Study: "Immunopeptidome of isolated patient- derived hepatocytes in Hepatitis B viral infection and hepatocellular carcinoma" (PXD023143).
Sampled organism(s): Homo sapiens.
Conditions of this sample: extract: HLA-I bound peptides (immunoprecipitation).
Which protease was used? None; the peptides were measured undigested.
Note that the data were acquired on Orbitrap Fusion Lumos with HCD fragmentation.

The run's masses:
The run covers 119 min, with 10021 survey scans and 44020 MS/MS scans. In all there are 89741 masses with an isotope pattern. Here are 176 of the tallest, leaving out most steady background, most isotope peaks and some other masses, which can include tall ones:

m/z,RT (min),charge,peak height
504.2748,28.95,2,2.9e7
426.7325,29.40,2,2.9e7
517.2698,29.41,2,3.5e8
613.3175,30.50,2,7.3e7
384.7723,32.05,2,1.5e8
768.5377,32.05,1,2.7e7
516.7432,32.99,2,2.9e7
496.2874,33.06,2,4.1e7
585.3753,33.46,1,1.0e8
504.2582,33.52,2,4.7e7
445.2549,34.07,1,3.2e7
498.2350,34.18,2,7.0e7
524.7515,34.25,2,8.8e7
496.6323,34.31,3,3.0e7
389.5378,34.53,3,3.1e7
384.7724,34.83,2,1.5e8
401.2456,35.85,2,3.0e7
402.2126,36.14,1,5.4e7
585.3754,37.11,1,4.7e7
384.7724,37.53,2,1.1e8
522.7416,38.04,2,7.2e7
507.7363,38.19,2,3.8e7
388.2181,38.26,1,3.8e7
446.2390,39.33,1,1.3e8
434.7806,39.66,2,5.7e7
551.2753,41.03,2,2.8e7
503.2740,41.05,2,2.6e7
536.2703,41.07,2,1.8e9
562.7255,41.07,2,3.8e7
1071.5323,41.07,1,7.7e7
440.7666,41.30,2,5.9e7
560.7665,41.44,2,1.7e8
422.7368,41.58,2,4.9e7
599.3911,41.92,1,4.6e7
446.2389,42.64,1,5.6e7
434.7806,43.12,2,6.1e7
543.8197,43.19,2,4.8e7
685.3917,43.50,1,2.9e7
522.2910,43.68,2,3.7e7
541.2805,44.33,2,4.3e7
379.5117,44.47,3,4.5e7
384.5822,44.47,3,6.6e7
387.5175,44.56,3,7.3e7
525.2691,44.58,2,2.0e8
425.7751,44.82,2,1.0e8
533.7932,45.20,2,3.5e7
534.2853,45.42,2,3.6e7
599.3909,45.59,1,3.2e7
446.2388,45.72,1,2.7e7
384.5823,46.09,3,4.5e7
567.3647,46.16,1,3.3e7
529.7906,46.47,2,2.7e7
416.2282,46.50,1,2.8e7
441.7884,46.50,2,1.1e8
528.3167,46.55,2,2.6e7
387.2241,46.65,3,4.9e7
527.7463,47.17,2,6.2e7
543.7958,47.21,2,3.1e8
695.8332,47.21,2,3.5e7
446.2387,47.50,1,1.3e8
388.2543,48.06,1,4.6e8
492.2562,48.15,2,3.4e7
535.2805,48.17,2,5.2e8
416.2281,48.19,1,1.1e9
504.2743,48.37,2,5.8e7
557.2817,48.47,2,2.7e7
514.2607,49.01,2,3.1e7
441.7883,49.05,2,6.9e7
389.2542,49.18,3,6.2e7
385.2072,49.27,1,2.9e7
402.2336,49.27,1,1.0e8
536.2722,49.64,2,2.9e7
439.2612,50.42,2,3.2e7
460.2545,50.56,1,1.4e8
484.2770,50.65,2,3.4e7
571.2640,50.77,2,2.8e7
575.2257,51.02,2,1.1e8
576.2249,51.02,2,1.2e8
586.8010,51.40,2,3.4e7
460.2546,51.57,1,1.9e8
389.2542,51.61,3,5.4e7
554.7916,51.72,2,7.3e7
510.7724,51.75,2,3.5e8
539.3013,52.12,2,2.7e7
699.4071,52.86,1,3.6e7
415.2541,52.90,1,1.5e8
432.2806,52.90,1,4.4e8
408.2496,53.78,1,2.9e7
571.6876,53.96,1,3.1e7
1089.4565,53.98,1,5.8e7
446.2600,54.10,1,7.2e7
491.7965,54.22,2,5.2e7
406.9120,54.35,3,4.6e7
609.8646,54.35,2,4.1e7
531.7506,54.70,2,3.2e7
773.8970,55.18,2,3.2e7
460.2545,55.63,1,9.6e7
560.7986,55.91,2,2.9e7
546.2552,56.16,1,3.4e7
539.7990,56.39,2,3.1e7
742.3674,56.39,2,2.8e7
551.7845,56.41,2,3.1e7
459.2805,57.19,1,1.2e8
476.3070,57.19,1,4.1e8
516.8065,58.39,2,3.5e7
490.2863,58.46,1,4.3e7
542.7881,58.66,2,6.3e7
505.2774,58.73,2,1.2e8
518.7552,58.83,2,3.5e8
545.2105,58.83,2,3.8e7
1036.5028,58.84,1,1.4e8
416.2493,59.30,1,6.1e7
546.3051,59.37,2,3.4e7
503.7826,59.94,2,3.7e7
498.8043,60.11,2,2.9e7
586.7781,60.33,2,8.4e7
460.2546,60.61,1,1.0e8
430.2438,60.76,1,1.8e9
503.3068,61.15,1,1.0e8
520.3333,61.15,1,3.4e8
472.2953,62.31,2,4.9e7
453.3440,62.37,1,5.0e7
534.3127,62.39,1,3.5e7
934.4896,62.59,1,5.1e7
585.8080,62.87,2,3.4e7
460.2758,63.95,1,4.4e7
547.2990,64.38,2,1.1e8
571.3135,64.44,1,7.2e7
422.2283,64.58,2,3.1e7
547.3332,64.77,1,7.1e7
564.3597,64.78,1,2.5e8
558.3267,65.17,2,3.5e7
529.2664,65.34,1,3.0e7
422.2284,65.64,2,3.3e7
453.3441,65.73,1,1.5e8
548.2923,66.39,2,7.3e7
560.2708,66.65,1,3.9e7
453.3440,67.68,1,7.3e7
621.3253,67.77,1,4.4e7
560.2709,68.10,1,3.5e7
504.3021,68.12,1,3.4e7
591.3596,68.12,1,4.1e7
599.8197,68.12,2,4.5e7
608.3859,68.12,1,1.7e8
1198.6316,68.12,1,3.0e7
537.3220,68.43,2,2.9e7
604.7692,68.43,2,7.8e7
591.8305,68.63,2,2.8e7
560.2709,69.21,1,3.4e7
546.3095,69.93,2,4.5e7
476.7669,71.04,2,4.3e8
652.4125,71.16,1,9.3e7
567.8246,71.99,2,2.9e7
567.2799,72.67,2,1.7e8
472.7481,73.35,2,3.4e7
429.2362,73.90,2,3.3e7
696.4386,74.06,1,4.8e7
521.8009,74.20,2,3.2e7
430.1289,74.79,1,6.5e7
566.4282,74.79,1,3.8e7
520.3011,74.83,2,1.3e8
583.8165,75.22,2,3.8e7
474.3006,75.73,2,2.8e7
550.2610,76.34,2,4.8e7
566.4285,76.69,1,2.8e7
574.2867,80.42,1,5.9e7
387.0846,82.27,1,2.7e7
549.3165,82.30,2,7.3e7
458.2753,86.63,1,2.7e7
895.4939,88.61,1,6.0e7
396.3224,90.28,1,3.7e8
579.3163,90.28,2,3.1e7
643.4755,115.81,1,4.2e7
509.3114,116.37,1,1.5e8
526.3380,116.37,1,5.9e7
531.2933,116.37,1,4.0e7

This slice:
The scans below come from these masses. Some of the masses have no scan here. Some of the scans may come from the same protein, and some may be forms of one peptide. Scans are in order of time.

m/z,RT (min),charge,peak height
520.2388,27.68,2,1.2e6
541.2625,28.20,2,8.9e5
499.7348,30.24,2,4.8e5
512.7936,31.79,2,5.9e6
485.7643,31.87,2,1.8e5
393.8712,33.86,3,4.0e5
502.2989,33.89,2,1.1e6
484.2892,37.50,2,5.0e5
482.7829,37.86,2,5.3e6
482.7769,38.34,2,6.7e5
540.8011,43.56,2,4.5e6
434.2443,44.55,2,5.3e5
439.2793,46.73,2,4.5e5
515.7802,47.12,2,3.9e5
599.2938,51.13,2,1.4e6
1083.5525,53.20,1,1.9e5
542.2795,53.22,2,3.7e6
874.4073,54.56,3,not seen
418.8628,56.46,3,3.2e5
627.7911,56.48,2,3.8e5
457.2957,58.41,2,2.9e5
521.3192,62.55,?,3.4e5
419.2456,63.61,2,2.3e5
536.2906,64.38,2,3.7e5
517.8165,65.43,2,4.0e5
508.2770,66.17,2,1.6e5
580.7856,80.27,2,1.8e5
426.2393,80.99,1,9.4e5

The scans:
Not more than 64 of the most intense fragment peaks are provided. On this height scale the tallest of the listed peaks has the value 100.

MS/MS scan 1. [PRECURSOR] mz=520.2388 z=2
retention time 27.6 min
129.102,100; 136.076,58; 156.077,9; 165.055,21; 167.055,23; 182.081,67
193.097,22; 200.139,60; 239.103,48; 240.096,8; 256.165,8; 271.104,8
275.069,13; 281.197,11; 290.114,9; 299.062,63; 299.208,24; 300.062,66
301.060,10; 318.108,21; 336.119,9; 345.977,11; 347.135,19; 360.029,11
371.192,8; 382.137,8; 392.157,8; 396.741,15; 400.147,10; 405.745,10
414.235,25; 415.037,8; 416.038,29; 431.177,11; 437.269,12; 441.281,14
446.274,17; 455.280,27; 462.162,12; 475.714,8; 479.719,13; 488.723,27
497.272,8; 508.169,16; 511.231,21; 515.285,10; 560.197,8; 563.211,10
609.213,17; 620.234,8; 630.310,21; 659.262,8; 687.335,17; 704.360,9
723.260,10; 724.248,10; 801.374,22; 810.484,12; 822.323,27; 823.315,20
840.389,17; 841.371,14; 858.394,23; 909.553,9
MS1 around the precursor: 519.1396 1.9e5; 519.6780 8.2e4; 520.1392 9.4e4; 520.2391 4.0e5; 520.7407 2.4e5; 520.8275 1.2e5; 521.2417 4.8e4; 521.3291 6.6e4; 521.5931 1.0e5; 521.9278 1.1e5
Explained peaks: y1 +Y at 182.081, y2 +G at 239.103, b2 +AK at 200.139, b3 +V at 299.208, b4 +D at 414.235, b5 +T at 515.285, b6 +D at 630.310, b7 +G at 687.335, b8 +N at 801.374, b9 +G at 858.394, y3-NH3 at 336.119, y4-H2O at 392.157, y5-NH3 at 508.169, y6-NH3 at 609.213, y7-H2O at 723.260, y7-NH3 at 724.248, y8-H2O at 822.323, y8-NH3 at 823.315, y9-H2O++ at 475.714, b3-H2O at 281.197, b5-H2O at 497.272, b9-H2O at 840.389, b9-NH3 at 841.371, prec-H2O++ at 511.231, int VDTD at 431.177, immonium Y at 136.076
Assignment: AKVDTDGNGY (confidence 99%)
From: Plastin-2 (LCP1, P13796)

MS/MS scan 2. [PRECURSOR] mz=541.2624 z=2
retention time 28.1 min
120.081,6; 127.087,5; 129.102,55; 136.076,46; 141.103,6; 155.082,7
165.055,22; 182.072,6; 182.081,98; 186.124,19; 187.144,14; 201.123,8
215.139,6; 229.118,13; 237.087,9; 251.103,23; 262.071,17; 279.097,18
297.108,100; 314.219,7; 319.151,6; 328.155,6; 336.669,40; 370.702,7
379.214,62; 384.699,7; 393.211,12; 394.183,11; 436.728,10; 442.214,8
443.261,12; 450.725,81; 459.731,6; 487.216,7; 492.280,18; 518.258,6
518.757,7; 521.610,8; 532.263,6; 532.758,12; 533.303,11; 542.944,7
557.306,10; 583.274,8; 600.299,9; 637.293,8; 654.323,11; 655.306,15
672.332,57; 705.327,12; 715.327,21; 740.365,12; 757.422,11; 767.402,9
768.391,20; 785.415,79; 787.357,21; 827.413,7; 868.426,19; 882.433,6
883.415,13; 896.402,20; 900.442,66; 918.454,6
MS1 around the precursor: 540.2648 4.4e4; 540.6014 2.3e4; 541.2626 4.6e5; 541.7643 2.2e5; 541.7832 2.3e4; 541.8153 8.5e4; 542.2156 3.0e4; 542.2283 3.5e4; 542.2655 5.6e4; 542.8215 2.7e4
Explained peaks: y1 +Y at 182.081, y2 +D at 297.108, y7 at 896.402, b2 +GK at 186.124, b3 +K at 314.219, b4 +E at 443.261, b5 +N at 557.306, b6 +D at 672.332, b6++ at 336.669, b7 +I at 785.415, b7++ at 393.211, b8 +D at 900.442, b8++ at 450.725, y2-H2O at 279.097, b6-H2O at 654.323, b6-NH3 at 655.306, b6-NH3++ at 328.155, b7-H2O at 767.402, b7-NH3 at 768.391, b7-NH3++ at 384.699, b8-H2O at 882.433, b8-NH3 at 883.415, b8-NH3++ at 442.214, a7 at 757.422, int DI-CO at 201.123, int DI at 229.118, int KEND at 487.216, immonium Y at 136.076
Assignment: GKKENDIDY (confidence 99%)
From: Sorting nexin-10 (SNX10, Q9Y5X0)

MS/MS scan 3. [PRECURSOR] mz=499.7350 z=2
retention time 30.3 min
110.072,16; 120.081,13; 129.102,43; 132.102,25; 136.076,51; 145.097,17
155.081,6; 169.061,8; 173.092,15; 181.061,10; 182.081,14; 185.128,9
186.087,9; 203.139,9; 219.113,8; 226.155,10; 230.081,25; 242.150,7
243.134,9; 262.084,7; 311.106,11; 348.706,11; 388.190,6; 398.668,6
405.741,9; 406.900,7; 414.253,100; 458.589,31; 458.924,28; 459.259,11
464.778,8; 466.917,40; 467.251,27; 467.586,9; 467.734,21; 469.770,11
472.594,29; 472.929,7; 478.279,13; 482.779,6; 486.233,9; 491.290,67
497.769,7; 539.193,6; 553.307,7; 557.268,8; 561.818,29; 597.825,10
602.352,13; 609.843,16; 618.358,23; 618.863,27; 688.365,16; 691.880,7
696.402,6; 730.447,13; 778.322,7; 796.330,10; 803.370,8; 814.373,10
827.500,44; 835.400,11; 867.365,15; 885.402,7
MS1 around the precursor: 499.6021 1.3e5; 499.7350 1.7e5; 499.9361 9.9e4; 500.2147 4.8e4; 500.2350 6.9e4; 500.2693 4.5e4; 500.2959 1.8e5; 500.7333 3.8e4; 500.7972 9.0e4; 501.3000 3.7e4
Explained peaks: y1 +L at 132.102, y2 +A at 203.139, y6 at 688.365, y7 +M(+15.99) at 835.400, b2 +YM(+15.99) at 311.106, b4 +NN at 539.193, b6 +KE at 796.330, b6++ at 398.668, b7 +A at 867.365, y2-H2O at 185.128, b6-H2O at 778.322, b7-CH4SO at 803.370, prec-CH4SO++ at 467.734, immonium Y at 136.076
Assignment: YM(+15.99)NNKEAL (confidence 98%)
From: Protein Red (IK, Q13123)

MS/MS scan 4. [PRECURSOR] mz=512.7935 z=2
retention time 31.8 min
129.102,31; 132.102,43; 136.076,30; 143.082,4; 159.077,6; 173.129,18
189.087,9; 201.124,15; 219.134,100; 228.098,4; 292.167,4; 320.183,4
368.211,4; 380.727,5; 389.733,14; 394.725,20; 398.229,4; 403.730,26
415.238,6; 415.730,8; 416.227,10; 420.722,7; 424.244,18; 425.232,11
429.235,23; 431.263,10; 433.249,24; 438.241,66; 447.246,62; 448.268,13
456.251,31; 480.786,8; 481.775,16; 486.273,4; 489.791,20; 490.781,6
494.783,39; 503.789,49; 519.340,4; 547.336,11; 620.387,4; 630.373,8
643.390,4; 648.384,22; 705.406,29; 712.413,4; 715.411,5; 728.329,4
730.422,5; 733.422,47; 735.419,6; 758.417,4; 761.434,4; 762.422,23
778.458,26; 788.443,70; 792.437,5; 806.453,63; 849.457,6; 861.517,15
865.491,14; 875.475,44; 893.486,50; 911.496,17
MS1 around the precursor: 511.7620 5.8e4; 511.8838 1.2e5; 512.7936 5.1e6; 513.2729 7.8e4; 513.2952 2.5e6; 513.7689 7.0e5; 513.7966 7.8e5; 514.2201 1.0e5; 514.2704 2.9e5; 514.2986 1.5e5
Explained peaks: y1 +L at 132.102, y2 +S at 219.134, y3 +T at 320.183, y7 at 733.422, y8 +K at 861.517, y8++ at 431.263, b2 +YK at 292.167, b3 +R at 448.268, b4 +V at 547.336, b5 +T at 648.384, b6 +G at 705.406, b7 +T at 806.453, b7++ at 403.730, b8 +S at 893.486, b8++ at 447.246, y2-H2O at 201.124, y7-H2O at 715.411, b5-H2O at 630.373, b7-H2O at 788.443, b7-H2O++ at 394.725, b8-H2O at 875.475, b8-H2O++ at 438.241, a4 at 519.340, a5 at 620.387, a7 at 778.458, a8 at 865.491, prec-H2O++ at 503.789, int TG at 159.077, int TS at 189.087, immonium Y at 136.076
Assignment: YKRVTGTSL (confidence 99%)
From: Pantothenate kinase 1 (PANK1, Q8TE04) (or a close relative)

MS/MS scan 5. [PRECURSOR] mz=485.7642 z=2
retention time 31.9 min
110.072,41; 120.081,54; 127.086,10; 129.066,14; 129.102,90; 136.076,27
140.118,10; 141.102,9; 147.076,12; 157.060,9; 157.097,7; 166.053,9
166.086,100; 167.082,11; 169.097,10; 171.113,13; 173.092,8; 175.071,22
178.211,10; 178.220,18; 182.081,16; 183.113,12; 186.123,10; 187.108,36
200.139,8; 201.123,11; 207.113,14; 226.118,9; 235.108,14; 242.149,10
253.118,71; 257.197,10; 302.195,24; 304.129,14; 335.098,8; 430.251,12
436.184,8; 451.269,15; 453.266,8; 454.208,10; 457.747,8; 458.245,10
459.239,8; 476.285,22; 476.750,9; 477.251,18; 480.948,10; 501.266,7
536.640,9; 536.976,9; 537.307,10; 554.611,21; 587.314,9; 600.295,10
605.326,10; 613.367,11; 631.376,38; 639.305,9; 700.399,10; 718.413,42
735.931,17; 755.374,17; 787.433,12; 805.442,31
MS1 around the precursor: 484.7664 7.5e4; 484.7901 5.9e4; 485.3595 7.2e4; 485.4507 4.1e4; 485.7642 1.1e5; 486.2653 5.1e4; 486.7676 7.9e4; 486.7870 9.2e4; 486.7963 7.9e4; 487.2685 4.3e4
Explained peaks: y1 +F at 166.086, y2 +S at 253.118, b2 +KK at 257.197, b6 at 631.376, b7 +S at 718.413, b8 +S at 805.442, y2-H2O at 235.108, b5-NH3 at 501.266, b6-H2O at 613.367, b7-H2O at 700.399, b8-H2O at 787.433, prec-NH3++ at 477.251, immonium F at 120.081
Assignment: KKSSSISSF (confidence 80%)
From: Plastin-2 (LCP1, P13796), if the peptide is right

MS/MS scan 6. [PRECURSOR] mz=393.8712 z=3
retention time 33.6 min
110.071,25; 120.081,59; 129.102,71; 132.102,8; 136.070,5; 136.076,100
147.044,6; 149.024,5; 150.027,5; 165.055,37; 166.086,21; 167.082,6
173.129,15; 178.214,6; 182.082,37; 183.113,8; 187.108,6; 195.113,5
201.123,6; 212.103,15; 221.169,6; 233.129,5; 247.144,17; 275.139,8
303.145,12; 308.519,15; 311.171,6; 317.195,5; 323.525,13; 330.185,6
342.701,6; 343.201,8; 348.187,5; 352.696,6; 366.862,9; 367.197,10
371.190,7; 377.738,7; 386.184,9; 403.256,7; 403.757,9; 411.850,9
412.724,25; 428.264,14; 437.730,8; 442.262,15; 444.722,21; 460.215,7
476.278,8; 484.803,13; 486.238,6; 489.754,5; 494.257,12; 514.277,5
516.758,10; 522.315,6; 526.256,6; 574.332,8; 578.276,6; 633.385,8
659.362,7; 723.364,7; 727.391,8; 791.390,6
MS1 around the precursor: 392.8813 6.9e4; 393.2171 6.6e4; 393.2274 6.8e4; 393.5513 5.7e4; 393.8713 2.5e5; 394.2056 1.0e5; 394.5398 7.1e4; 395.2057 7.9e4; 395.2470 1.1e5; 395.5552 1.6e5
Explained peaks: y1 +F at 166.086, y2 +H at 303.145, y4 +KM(+15.99) at 578.276, y6 +NV at 791.390, y7++ +P at 444.722, y8++ +Y at 526.256, b3++ +KYP at 195.113, y3-CH4SO at 386.184, y4-CH4SO at 514.277, y6-CH4SO at 727.391, y7-CH4SO++ at 412.724, y8-CH4SO++ at 494.257, b2-NH3 at 275.139, b4-NH3 at 486.238, int PNV at 311.171, int PNVKM(+15.99)H at 723.364, immonium H at 110.071, immonium F at 120.081, immonium Y at 136.076
Assignment: KYPNVKM(+15.99)HF (confidence 99%)
From: Kynurenine 3-monooxygenase (KMO, O15229)

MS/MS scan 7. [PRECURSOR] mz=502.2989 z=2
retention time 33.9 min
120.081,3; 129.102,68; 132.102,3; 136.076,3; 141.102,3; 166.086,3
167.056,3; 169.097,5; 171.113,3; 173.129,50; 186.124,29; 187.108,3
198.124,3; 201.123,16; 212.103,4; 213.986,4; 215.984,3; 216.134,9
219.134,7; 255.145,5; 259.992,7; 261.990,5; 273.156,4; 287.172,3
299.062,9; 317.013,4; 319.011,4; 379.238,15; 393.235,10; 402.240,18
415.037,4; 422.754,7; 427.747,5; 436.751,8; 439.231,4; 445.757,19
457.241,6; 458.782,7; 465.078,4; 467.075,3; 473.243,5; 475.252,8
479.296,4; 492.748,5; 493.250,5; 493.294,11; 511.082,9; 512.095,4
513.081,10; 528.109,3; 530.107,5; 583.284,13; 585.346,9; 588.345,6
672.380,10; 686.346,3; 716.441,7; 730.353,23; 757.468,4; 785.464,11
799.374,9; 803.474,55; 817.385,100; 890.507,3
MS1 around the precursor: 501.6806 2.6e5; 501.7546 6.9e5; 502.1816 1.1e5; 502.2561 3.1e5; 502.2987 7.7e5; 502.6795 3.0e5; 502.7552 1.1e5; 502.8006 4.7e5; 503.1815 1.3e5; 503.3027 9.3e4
Explained peaks: y1 +L at 132.102, y2 +S at 219.134, y5 +RNV at 588.345, y6 +K at 716.441, y7 +S at 803.474, y7++ at 402.240, y8++ +L at 458.782, b2 +SL at 201.123, b7 at 785.464, b7++ at 393.235, b8++ +S at 436.751, b8-H2O++ at 427.747, a2 at 173.129, a7 at 757.468, prec-H2O++ at 493.294
Assignment: SLSKRNVSL (confidence 99%)
From: DENN domain-containing protein 4C (DENND4C, Q5VZ89)

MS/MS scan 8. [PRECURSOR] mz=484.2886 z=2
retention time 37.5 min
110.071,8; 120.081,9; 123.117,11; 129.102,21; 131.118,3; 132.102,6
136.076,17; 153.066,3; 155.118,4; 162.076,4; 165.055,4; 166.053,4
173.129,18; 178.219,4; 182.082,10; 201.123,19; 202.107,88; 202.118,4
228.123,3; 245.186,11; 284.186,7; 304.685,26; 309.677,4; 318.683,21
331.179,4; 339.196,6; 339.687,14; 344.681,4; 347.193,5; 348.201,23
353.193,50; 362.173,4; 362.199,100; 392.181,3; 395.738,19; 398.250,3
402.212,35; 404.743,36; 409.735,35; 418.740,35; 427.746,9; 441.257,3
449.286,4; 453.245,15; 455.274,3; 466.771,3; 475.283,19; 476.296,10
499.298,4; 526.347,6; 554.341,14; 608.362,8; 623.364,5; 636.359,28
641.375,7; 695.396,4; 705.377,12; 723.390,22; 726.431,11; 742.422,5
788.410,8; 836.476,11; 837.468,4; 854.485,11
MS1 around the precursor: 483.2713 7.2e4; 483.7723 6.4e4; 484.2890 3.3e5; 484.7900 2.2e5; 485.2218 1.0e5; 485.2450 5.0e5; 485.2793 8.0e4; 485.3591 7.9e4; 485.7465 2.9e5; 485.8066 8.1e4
Explained peaks: y1 +L at 132.102, y2 +L at 245.186, y6 at 726.431, y7 +Q at 854.485, y7++ at 427.746, b3 +LQR at 398.250, b4 +T at 499.298, b5 +H at 636.359, b5++ at 318.683, b6 +S at 723.390, b6++ at 362.199, b7 +L at 836.476, b7++ at 418.740, b5-H2O++ at 309.677, b6-H2O at 705.377, b6-H2O++ at 353.193, b7-H2O++ at 409.735, a5 at 608.362, a6 at 695.396, prec-H2O++ at 475.283, int SL-CO at 173.129, int SL at 201.123, immonium H at 110.071
Assignment: LQRTHSLL (confidence 99%)
From: Ribonuclease 4 (RNASE4, P34096)
Apparently also in the isolation window: GQRVISM(+15.99)Y (2+), giving y1 at 182.082, b4 at 441.257, b5 at 554.341, b6 at 641.375, b7 at 788.410

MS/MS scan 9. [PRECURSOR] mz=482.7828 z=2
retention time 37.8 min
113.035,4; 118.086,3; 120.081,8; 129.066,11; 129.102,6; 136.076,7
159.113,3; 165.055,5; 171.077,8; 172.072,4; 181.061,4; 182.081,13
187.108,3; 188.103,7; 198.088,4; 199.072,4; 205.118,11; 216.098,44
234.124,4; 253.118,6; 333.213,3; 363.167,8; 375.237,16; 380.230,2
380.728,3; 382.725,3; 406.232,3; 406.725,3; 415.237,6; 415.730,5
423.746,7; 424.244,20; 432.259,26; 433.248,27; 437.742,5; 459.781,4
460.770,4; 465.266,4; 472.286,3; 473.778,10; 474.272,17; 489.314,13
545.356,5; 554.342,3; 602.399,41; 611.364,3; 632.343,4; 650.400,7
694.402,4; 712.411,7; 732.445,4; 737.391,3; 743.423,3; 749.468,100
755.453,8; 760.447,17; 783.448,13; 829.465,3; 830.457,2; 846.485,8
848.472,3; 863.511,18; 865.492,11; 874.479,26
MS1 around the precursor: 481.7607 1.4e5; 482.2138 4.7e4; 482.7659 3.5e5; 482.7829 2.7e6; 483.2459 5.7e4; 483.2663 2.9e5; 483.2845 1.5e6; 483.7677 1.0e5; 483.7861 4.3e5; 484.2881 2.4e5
Explained peaks: y1 +V at 118.086, y2 +S at 205.118, y3 +K at 333.213, y4 +R at 489.314, y5 +L at 602.399, y6 +F at 749.468, y6++ at 375.237, y7 +N at 863.511, y7++ at 432.259, b2 +TN at 216.098, b3 +F at 363.167, b6 +LRK at 760.447, b6++ at 380.728, b7++ +S at 424.244, y2-H2O at 187.108, y4-NH3 at 472.286, y6-NH3 at 732.445, y7-NH3 at 846.485, y7-NH3++ at 423.746, b2-H2O at 198.088, b2-NH3 at 199.072, b6-NH3 at 743.423, b7-H2O at 829.465, b7-NH3 at 830.457, b7-H2O++ at 415.237, b7-NH3++ at 415.730, a2 at 188.103, prec-H2O++ at 473.778, prec-NH3++ at 474.272, int FLRK at 545.356, immonium F at 120.081
Assignment: TNFLRKSV (confidence 99%)
From: Cytochrome P450 3A4 (CYP3A4, P08684)
Apparently also in the isolation window: VQRGIGTAY (2+), giving y1 at 182.081, y2 at 253.118, b5 at 554.342, b6 at 611.364, b7 at 712.411, y7 at 737.391, b8 at 783.448

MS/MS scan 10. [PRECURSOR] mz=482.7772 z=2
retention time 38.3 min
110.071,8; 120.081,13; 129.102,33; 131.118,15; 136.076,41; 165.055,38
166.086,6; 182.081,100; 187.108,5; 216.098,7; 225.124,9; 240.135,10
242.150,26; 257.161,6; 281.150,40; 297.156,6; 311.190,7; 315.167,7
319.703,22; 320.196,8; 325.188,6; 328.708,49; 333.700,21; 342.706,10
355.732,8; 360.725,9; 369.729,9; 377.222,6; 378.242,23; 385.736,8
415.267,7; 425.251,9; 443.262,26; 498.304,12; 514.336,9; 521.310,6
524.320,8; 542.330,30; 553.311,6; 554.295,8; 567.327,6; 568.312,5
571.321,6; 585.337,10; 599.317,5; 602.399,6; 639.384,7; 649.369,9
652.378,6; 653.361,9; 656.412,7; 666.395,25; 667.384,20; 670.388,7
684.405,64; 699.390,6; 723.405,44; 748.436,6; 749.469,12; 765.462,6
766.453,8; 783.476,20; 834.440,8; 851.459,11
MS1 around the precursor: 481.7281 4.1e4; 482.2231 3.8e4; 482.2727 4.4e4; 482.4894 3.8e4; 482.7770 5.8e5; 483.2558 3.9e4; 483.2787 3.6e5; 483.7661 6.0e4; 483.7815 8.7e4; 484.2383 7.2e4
Explained peaks: y1 +Y at 182.081, y2 +V at 281.150, y6 at 723.405, y7 +Q at 851.459, b2 +LQ at 242.150, b4 +KQ at 498.304, b5 +S at 585.337, b6 +V at 684.405, b6++ at 342.706, b7 +V at 783.476, y7-NH3 at 834.440, b2-NH3 at 225.124, b5-H2O at 567.327, b5-NH3 at 568.312, b6-H2O at 666.395, b6-NH3 at 667.384, b6-H2O++ at 333.700, b7-H2O at 765.462, b7-NH3 at 766.453, a6 at 656.412, int SV at 187.108, int QS at 216.098, int QK at 257.161, int QSV-H2O at 297.156, int QSV at 315.167, int KQSV at 443.262, immonium Y at 136.076
Assignment: LQKQSVVY (confidence 99%)
From: U4/U6 small nuclear ribonucleoprotein Prp31 (PRPF31, Q8WWY3)

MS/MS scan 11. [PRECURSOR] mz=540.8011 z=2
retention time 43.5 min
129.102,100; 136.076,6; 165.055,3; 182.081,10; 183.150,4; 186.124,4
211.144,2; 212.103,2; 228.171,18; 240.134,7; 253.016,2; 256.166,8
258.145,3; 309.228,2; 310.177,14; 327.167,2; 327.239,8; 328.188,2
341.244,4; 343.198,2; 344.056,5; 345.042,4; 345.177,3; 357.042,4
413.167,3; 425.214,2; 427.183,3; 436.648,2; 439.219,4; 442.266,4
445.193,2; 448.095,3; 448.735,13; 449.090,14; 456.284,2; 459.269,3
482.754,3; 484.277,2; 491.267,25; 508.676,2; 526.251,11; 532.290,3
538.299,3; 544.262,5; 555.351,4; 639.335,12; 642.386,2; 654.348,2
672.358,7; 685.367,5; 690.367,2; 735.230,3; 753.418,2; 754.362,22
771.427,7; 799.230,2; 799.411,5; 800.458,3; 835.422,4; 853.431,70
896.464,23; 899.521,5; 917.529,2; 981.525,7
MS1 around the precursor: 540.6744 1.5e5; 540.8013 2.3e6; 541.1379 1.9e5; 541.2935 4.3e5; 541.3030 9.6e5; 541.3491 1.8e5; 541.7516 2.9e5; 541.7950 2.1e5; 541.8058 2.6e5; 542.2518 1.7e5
Explained peaks: y1 +Y at 182.081, y2 +K at 310.177, y3 +E at 439.219, y4 +S at 526.251, y5 +L at 639.335, y6 +D at 754.362, y7 +V at 853.431, y8 +K at 981.525, y8++ at 491.267, b2 +VK at 228.171, b3 +V at 327.239, b4 +D at 442.266, b5 +L at 555.351, b6 +S at 642.386, b7 +E at 771.427, b8 +K at 899.521, y7-H2O at 835.422, y8-NH3++ at 482.754, b2-NH3 at 211.144, b3-H2O at 309.228, b7-H2O at 753.418, prec-NH3++ at 532.290, int EK-H2O at 240.134, int EK at 258.145, int SEK-H2O at 327.167, int VDL at 328.188, int KVD at 343.198, int SEK at 345.177, int DLSE at 445.193, int KVDL at 456.284, immonium Y at 136.076
Assignment: VKVDLSEKY (confidence 99%)
From: Matrin-3 (MATR3, P43243)
Apparently also in the isolation window: GKPNFISRY (2+), giving b2 at 186.124, y3 at 425.214, y4 at 538.299, y5 at 685.367, y6 at 799.411, y7 at 896.464

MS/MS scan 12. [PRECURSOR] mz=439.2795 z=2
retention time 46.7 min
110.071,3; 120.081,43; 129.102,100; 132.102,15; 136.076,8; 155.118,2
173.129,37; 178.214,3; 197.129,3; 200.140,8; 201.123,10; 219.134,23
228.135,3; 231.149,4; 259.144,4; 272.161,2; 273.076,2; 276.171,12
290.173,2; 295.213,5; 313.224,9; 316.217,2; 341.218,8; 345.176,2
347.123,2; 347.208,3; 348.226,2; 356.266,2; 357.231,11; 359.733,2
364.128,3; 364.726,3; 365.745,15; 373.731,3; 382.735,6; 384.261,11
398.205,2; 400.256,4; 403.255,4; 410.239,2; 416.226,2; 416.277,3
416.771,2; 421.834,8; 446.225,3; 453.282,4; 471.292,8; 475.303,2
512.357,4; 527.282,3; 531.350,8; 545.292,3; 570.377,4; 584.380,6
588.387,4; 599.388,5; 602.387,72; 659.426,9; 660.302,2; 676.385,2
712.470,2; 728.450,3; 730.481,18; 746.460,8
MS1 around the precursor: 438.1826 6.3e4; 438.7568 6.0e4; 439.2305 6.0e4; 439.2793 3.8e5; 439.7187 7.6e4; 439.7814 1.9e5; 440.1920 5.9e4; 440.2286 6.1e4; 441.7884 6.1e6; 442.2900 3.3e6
Explained peaks: y1 +L at 132.102, y2 +S at 219.134, y3 +A at 290.173, y4 +L at 403.255, y5 +K at 531.350, y6 +A at 602.387, y7 +K at 730.481, y7++ at 365.745, b2 +FK at 276.171, b3 +A at 347.208, b4 +K at 475.303, b5 +L at 588.387, b6 +A at 659.426, b7 +S at 746.460, b7++ at 373.731, y2-H2O at 201.123, y3-H2O at 272.161, y6-H2O at 584.380, y7-H2O at 712.470, y7-NH3++ at 357.231, b2-NH3 at 259.144, b5-H2O at 570.377, b7-H2O at 728.450, b7-H2O++ at 364.726, int KA at 200.140, int AKL at 313.224, int AKLA at 384.261, int KLAS at 400.256, immonium F at 120.081
Assignment: FKAKLASL (confidence 99%)
From: Desmoplakin (DSP, P15924)

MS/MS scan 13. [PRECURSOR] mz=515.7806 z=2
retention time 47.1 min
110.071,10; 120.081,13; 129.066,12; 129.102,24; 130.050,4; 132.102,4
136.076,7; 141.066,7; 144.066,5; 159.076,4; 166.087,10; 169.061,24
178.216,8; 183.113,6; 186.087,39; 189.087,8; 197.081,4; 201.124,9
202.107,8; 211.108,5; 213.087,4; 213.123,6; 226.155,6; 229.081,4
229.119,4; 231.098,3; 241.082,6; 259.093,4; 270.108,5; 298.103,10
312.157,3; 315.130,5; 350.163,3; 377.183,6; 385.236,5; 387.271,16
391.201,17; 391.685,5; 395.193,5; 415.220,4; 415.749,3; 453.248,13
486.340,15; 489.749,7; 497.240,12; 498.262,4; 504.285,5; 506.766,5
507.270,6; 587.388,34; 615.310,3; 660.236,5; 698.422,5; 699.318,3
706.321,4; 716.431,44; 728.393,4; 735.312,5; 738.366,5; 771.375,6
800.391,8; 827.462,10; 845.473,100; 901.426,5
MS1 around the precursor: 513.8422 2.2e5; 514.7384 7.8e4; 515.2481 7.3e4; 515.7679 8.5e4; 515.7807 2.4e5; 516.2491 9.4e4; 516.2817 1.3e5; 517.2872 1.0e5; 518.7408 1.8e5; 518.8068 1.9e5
Explained peaks: y3 +RIV at 387.271, y4 +V at 486.340, y5 +T at 587.388, y6 +E at 716.431, y7 +E at 845.473, b2 +GQ at 186.087, b3 +E at 315.130, b7 at 800.391, y6-H2O at 698.422, y7-H2O at 827.462, b2-NH3 at 169.061, b3-NH3 at 298.103, prec-NH3++ at 507.270, int TV-H2O at 183.113, int TV at 201.124, int ET-H2O at 213.087, int ET at 231.098, int EE-H2O at 241.082, int EE at 259.093
Assignment: GQEETVRIV (confidence 99%)
From: Lipoma-preferred partner (LPP, Q93052) (or a close relative)

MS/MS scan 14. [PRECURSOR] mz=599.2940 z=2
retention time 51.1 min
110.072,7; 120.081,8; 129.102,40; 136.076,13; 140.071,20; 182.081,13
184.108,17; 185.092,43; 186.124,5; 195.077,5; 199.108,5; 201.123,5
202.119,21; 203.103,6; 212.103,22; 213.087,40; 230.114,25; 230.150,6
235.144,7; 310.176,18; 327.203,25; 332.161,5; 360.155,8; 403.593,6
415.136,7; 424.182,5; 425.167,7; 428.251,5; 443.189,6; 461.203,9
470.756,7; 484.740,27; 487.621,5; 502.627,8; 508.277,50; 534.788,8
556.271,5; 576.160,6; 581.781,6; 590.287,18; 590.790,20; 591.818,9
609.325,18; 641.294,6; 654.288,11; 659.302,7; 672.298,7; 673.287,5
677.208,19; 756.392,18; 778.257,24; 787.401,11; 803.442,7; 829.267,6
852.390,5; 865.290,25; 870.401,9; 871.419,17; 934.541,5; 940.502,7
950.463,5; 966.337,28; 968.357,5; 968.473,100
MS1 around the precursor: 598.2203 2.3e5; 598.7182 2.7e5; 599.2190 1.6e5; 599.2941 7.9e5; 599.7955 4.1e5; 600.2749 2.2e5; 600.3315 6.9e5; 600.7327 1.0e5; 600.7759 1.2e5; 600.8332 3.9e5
Explained peaks: y1 +Y at 182.081, y2 +K at 310.176, y4 +PT at 508.277, y5 +T at 609.325, y6 +F at 756.392, y7 +D at 871.419, y8 +P at 968.473, y8++ at 484.740, b2 +QT at 230.114, y8-H2O at 950.463, b2-H2O at 212.103, b2-NH3 at 213.087, b4-H2O at 424.182, b4-NH3 at 425.167, b6-H2O at 672.298, b6-NH3 at 673.287, b8-H2O at 870.401, a2 at 202.119, prec-H2O++ at 590.287, int TP at 199.108, int TK at 230.150, int PTK at 327.203, int PDF at 360.155, int TPTK at 428.251, int TPDF at 461.203, int PDFTPT at 659.302, immonium F at 120.081, immonium Y at 136.076, prec-H2O++ M+1 at 590.790
Assignment: QTPDFTPTKY (confidence 99%)
From: Zinc fingers and homeoboxes protein 3 (ZHX3, Q9H4I2)

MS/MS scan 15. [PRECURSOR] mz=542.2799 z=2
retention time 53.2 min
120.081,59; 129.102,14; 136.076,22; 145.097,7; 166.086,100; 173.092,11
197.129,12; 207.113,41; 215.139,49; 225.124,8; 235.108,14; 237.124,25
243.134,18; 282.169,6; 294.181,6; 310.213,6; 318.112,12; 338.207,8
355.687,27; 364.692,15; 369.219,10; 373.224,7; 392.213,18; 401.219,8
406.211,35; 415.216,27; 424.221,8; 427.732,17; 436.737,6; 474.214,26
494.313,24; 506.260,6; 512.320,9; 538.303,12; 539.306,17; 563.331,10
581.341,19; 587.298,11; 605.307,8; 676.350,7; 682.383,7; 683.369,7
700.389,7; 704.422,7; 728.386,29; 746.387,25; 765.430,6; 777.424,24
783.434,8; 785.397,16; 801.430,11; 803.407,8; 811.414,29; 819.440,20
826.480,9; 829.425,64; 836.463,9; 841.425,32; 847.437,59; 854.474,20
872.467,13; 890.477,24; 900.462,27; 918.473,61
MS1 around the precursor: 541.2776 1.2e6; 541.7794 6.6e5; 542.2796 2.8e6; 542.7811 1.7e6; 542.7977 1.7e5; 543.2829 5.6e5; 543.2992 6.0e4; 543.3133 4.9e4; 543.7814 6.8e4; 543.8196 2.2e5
Explained peaks: y1 +F at 166.086, y2 +A at 237.124, y7 at 841.425, b2 +EL at 243.134, b4 +IR at 512.320, b6 +SM(+15.99) at 746.387, b7 +T at 847.437, b7++ at 424.221, b8 +A at 918.473, y7-CH4SO at 777.424, b2-H2O at 225.124, b3-H2O at 338.207, b4-H2O at 494.313, b5-H2O at 581.341, b6-H2O++ at 364.692, b7-CH4SO at 783.434, b7-H2O at 829.425, b7-H2O++ at 415.216, b8-CH4SO at 854.474, b8-H2O at 900.462, a2 at 215.139, a7 at 819.440, a8 at 890.477, int TA-CO at 145.097, int TA at 173.092, immonium F at 120.081
Assignment: ELIRSM(+15.99)TAF (confidence 99%)
From: Protein CMSS1 (CMSS1, Q9BQ75)

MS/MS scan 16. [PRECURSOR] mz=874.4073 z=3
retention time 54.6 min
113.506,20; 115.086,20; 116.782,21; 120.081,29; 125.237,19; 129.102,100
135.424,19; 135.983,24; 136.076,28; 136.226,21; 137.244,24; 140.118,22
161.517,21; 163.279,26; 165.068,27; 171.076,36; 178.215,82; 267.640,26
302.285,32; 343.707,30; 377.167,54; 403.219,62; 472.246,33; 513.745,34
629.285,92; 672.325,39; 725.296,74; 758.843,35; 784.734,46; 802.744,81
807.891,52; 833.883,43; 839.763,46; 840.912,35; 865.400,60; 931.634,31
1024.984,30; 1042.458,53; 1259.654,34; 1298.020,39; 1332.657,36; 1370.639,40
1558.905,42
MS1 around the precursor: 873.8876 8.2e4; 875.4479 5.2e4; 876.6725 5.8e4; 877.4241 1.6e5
Explained peaks: no assignments
Assignment: no confident match

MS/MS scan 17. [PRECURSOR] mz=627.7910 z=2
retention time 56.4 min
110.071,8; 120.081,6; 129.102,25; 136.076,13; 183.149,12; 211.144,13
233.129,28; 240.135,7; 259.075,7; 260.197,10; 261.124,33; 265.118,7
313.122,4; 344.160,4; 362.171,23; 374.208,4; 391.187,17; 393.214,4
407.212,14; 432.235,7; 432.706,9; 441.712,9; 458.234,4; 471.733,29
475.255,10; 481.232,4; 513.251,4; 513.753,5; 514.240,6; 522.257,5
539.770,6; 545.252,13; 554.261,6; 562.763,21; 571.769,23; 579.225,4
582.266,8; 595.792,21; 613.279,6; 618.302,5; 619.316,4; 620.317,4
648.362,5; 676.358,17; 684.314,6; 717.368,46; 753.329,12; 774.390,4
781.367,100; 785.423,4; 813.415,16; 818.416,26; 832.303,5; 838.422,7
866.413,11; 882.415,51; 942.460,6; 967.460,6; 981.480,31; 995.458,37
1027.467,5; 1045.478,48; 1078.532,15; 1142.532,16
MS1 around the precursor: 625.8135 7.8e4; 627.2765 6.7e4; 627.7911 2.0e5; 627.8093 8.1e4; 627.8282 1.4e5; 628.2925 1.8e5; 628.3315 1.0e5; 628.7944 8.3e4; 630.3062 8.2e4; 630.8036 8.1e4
Explained peaks: y2 +M(+15.99)F at 313.122, y4 +HE at 579.225, b3 +RQF at 432.235, b5 +PF at 676.358, b6 +H at 813.415, b6++ at 407.212, b7 +E at 942.460, b7++ at 471.733, b8++ +M(+15.99) at 545.252, a5 at 648.362, a6 at 785.423, prec-CH4SO++ at 595.792, immonium H at 110.071, immonium F at 120.081
Assignment: RQFPFHEM(+15.99)F (confidence 90%)
From: TBC1 domain family member 10A (TBC1D10A, Q9BXI6) (or a close relative)

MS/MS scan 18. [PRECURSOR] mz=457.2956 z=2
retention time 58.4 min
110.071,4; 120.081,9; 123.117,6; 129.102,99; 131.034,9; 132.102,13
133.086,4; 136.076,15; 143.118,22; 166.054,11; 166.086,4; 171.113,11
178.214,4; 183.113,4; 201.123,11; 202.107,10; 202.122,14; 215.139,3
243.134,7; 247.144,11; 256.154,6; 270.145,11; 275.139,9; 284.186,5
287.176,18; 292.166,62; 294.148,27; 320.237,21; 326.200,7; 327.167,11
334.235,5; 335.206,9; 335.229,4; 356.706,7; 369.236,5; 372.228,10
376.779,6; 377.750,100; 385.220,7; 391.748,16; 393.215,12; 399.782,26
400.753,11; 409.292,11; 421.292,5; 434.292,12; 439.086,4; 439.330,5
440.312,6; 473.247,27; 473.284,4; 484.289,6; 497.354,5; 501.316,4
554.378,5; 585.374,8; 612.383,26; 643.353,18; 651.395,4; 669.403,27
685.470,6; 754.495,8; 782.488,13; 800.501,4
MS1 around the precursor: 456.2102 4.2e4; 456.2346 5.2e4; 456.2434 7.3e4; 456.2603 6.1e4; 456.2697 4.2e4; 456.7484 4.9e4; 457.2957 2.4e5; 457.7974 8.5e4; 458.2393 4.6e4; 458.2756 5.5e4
Explained peaks: y1 +L at 132.102, y6 at 685.470, y7++ +L at 399.782, b3 +DLR at 385.220, b4 +V at 484.289, b5 +K at 612.383, b6 +G at 669.403, b6++ at 335.206, b7 +I at 782.488, b7++ at 391.748, b6-H2O at 651.395, b6-H2O++ at 326.200, a2 at 201.123, a7 at 754.495
Assignment: DLRVKGIL (confidence 95%)
From: Histone-lysine N-methyltransferase EHMT1 (EHMT1, Q9H9B1)

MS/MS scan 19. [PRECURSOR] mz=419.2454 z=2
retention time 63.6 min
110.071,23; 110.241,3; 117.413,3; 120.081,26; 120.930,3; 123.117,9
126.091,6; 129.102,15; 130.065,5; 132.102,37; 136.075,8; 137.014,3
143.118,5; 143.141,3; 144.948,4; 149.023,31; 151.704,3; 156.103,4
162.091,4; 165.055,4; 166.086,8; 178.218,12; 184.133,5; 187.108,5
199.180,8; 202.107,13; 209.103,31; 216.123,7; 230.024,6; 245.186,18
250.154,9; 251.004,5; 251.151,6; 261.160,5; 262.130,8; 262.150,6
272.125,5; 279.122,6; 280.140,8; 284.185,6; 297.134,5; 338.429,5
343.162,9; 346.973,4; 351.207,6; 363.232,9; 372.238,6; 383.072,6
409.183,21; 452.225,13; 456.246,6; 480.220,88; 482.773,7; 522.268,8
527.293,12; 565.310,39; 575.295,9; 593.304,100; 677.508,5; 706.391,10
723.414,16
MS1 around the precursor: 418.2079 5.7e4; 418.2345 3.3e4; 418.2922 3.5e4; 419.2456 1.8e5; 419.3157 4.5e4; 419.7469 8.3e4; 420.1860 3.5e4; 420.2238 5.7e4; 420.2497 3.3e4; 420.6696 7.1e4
Explained peaks: y1 +L at 132.102, y2 +L at 245.186, b2 +HA at 209.103, b3 +A at 280.140, b4 +E at 409.183, b5 +A at 480.220, b6 +L at 593.304, b7 +L at 706.391, b3-H2O at 262.130, b6-H2O at 575.295, a5 at 452.225, a6 at 565.310, int AAE at 272.125, int AAEA at 343.162, immonium H at 110.071
Assignment: HAAEALLL (confidence 99%)
From: Dual adapter for phosphotyrosine and 3-phosphotyrosine and 3-phosphoinositide (DAPP1, Q9UN19)

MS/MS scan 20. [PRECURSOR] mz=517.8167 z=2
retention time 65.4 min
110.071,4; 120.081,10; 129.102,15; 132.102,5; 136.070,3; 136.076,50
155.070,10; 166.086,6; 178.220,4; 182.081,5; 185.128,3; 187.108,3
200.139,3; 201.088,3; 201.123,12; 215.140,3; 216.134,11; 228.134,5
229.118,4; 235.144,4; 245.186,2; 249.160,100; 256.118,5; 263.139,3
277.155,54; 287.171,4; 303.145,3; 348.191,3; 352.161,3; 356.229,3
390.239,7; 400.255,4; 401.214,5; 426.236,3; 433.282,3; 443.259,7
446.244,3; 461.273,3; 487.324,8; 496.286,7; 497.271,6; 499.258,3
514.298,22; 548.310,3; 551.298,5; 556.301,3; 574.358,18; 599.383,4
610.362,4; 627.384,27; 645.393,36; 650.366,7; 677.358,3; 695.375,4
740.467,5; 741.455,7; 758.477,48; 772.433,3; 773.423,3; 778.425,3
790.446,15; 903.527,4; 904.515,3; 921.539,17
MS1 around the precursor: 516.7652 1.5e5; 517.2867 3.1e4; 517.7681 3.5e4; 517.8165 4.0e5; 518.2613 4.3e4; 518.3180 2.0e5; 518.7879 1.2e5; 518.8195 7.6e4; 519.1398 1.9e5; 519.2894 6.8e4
Explained peaks: y1 +I at 132.102, y2 +L at 245.186, y4 +KN at 487.324, y5 +S at 574.358, y6 +A at 645.393, y7 +L at 758.477, y8 +Y at 921.539, b2 +IY at 277.155, b3 +L at 390.239, b4 +A at 461.273, b5 +S at 548.310, b7 +KN at 790.446, b8 +L at 903.527, y6-H2O at 627.384, y7-H2O at 740.467, y7-NH3 at 741.455, y8-NH3 at 904.515, b7-H2O at 772.433, b7-NH3 at 773.423, a2 at 249.160, a4 at 433.282, int LA at 185.128, int NL-CO at 200.139, int SK at 216.134, int NL at 228.134, int ASK at 287.171, int YLA at 348.191, int KNL at 356.229, int LASK at 400.255, int ASKN at 401.214, int SKNL at 443.259, immonium Y at 136.076
Assignment: IYLASKNLI (confidence 99%)
From: Brefeldin A-inhibited guanine nucleotide-exchange protein 1 (ARFGEF1, Q9Y6D6) (or a close relative)

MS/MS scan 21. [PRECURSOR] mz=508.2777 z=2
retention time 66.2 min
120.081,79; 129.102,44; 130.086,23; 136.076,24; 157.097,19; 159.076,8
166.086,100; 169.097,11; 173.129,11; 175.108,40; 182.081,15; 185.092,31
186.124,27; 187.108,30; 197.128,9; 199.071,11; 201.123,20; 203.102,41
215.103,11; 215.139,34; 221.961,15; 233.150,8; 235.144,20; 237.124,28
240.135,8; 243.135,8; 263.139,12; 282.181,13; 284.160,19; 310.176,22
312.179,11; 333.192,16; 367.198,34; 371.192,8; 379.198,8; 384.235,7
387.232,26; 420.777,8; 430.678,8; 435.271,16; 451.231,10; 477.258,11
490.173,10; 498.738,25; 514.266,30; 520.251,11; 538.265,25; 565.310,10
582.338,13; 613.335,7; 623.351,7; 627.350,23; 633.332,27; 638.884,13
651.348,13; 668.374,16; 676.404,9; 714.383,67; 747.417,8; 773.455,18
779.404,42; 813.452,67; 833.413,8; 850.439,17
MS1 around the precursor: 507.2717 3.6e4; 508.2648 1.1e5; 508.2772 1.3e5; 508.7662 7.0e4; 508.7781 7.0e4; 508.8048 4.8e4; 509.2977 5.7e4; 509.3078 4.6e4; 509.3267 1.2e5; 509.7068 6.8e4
Explained peaks: y1 +Y at 182.081, y2 +K at 310.176, y3 +G at 367.198, y4 +F at 514.266, y5 +L at 627.350, y6 +S at 714.383, y7 +V at 813.452, b2 +TT at 203.102, b2-H2O at 185.092, b3-H2O at 284.160, b4-H2O at 371.192, a2 at 175.108, int FGK at 333.192, immonium F at 120.081, immonium Y at 136.076
Assignment: TTVSLFGKY (confidence 99%)
From: Phosphatidylinositol 3-kinase catalytic subunit type 3 (PIK3C3, Q8NEB9)

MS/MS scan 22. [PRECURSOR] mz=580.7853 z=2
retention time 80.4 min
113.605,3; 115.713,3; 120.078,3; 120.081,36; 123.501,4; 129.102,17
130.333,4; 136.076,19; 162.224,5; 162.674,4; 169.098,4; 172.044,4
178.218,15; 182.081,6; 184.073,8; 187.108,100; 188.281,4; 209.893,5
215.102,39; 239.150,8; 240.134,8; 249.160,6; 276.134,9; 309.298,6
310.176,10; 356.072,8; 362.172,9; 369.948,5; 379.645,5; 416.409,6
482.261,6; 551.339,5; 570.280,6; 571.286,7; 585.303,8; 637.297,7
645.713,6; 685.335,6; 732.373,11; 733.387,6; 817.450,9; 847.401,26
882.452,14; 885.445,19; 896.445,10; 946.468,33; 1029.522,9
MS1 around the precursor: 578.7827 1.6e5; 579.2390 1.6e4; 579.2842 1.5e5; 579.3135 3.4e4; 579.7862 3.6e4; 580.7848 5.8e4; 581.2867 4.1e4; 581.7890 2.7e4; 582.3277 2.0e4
Explained peaks: y1 +Y at 182.081, y2 +K at 310.176, y4 +FQ at 585.303, y5 +F at 732.373, y6 +D at 847.401, y7 +V at 946.468, b2 +DV at 215.102, a2 at 187.108, int FQ at 276.134, int VDF at 362.172, immonium F at 120.081, immonium Y at 136.076
Assignment: DVVDFFQKY (confidence 99%)
From: Kynurenine 3-monooxygenase (KMO, O15229)

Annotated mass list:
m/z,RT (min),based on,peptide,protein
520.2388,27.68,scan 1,AKVDTDGNGY,LCP1
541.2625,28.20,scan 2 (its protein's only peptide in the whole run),GKKENDIDY,SNX10 (rests on one peptide)
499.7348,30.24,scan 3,YM(+15.99)NNKEAL,IK
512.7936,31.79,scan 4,YKRVTGTSL,PANK1 (or a close relative)
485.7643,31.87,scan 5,KKSSSISSF (uncertain),"LCP1, if the peptide is right"
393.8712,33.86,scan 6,KYPNVKM(+15.99)HF,KMO
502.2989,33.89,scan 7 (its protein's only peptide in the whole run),SLSKRNVSL,DENND4C (rests on one peptide)
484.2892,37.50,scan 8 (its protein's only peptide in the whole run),LQRTHSLL,RNASE4 (rests on one peptide)
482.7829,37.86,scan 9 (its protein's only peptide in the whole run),TNFLRKSV,CYP3A4 (rests on one peptide)
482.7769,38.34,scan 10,LQKQSVVY,PRPF31
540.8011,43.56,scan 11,VKVDLSEKY,MATR3
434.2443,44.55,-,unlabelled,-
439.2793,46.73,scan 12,FKAKLASL,DSP
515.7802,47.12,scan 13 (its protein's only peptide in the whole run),GQEETVRIV,LPP (or a close relative) (rests on one peptide)
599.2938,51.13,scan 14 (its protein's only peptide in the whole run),QTPDFTPTKY,ZHX3 (rests on one peptide)
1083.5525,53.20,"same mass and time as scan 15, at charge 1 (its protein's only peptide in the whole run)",ELIRSM(+15.99)TAF,CMSS1 (rests on one peptide)
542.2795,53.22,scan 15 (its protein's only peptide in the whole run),ELIRSM(+15.99)TAF,CMSS1 (rests on one peptide)
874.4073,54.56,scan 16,unlabelled,-
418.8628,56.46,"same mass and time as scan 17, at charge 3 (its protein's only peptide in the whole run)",RQFPFHEM(+15.99)F,TBC1D10A (or a close relative) (rests on one peptide)
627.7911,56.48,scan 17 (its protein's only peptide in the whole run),RQFPFHEM(+15.99)F,TBC1D10A (or a close relative) (rests on one peptide)
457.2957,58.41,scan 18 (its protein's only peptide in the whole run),DLRVKGIL,EHMT1 (rests on one peptide)
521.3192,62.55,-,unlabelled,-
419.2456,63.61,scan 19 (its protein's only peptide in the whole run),HAAEALLL,DAPP1 (rests on one peptide)
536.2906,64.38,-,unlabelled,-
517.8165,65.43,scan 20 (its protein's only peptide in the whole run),IYLASKNLI,ARFGEF1 (or a close relative) (rests on one peptide)
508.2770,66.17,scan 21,TTVSLFGKY,PIK3C3
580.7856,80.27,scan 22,DVVDFFQKY,KMO
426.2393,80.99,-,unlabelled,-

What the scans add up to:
- Scans 6 and 22: 2 peptides of Kynurenine 3-monooxygenase (KMO, O15229). These scans cover residues 124-132 and 252-260 of its 486 residues.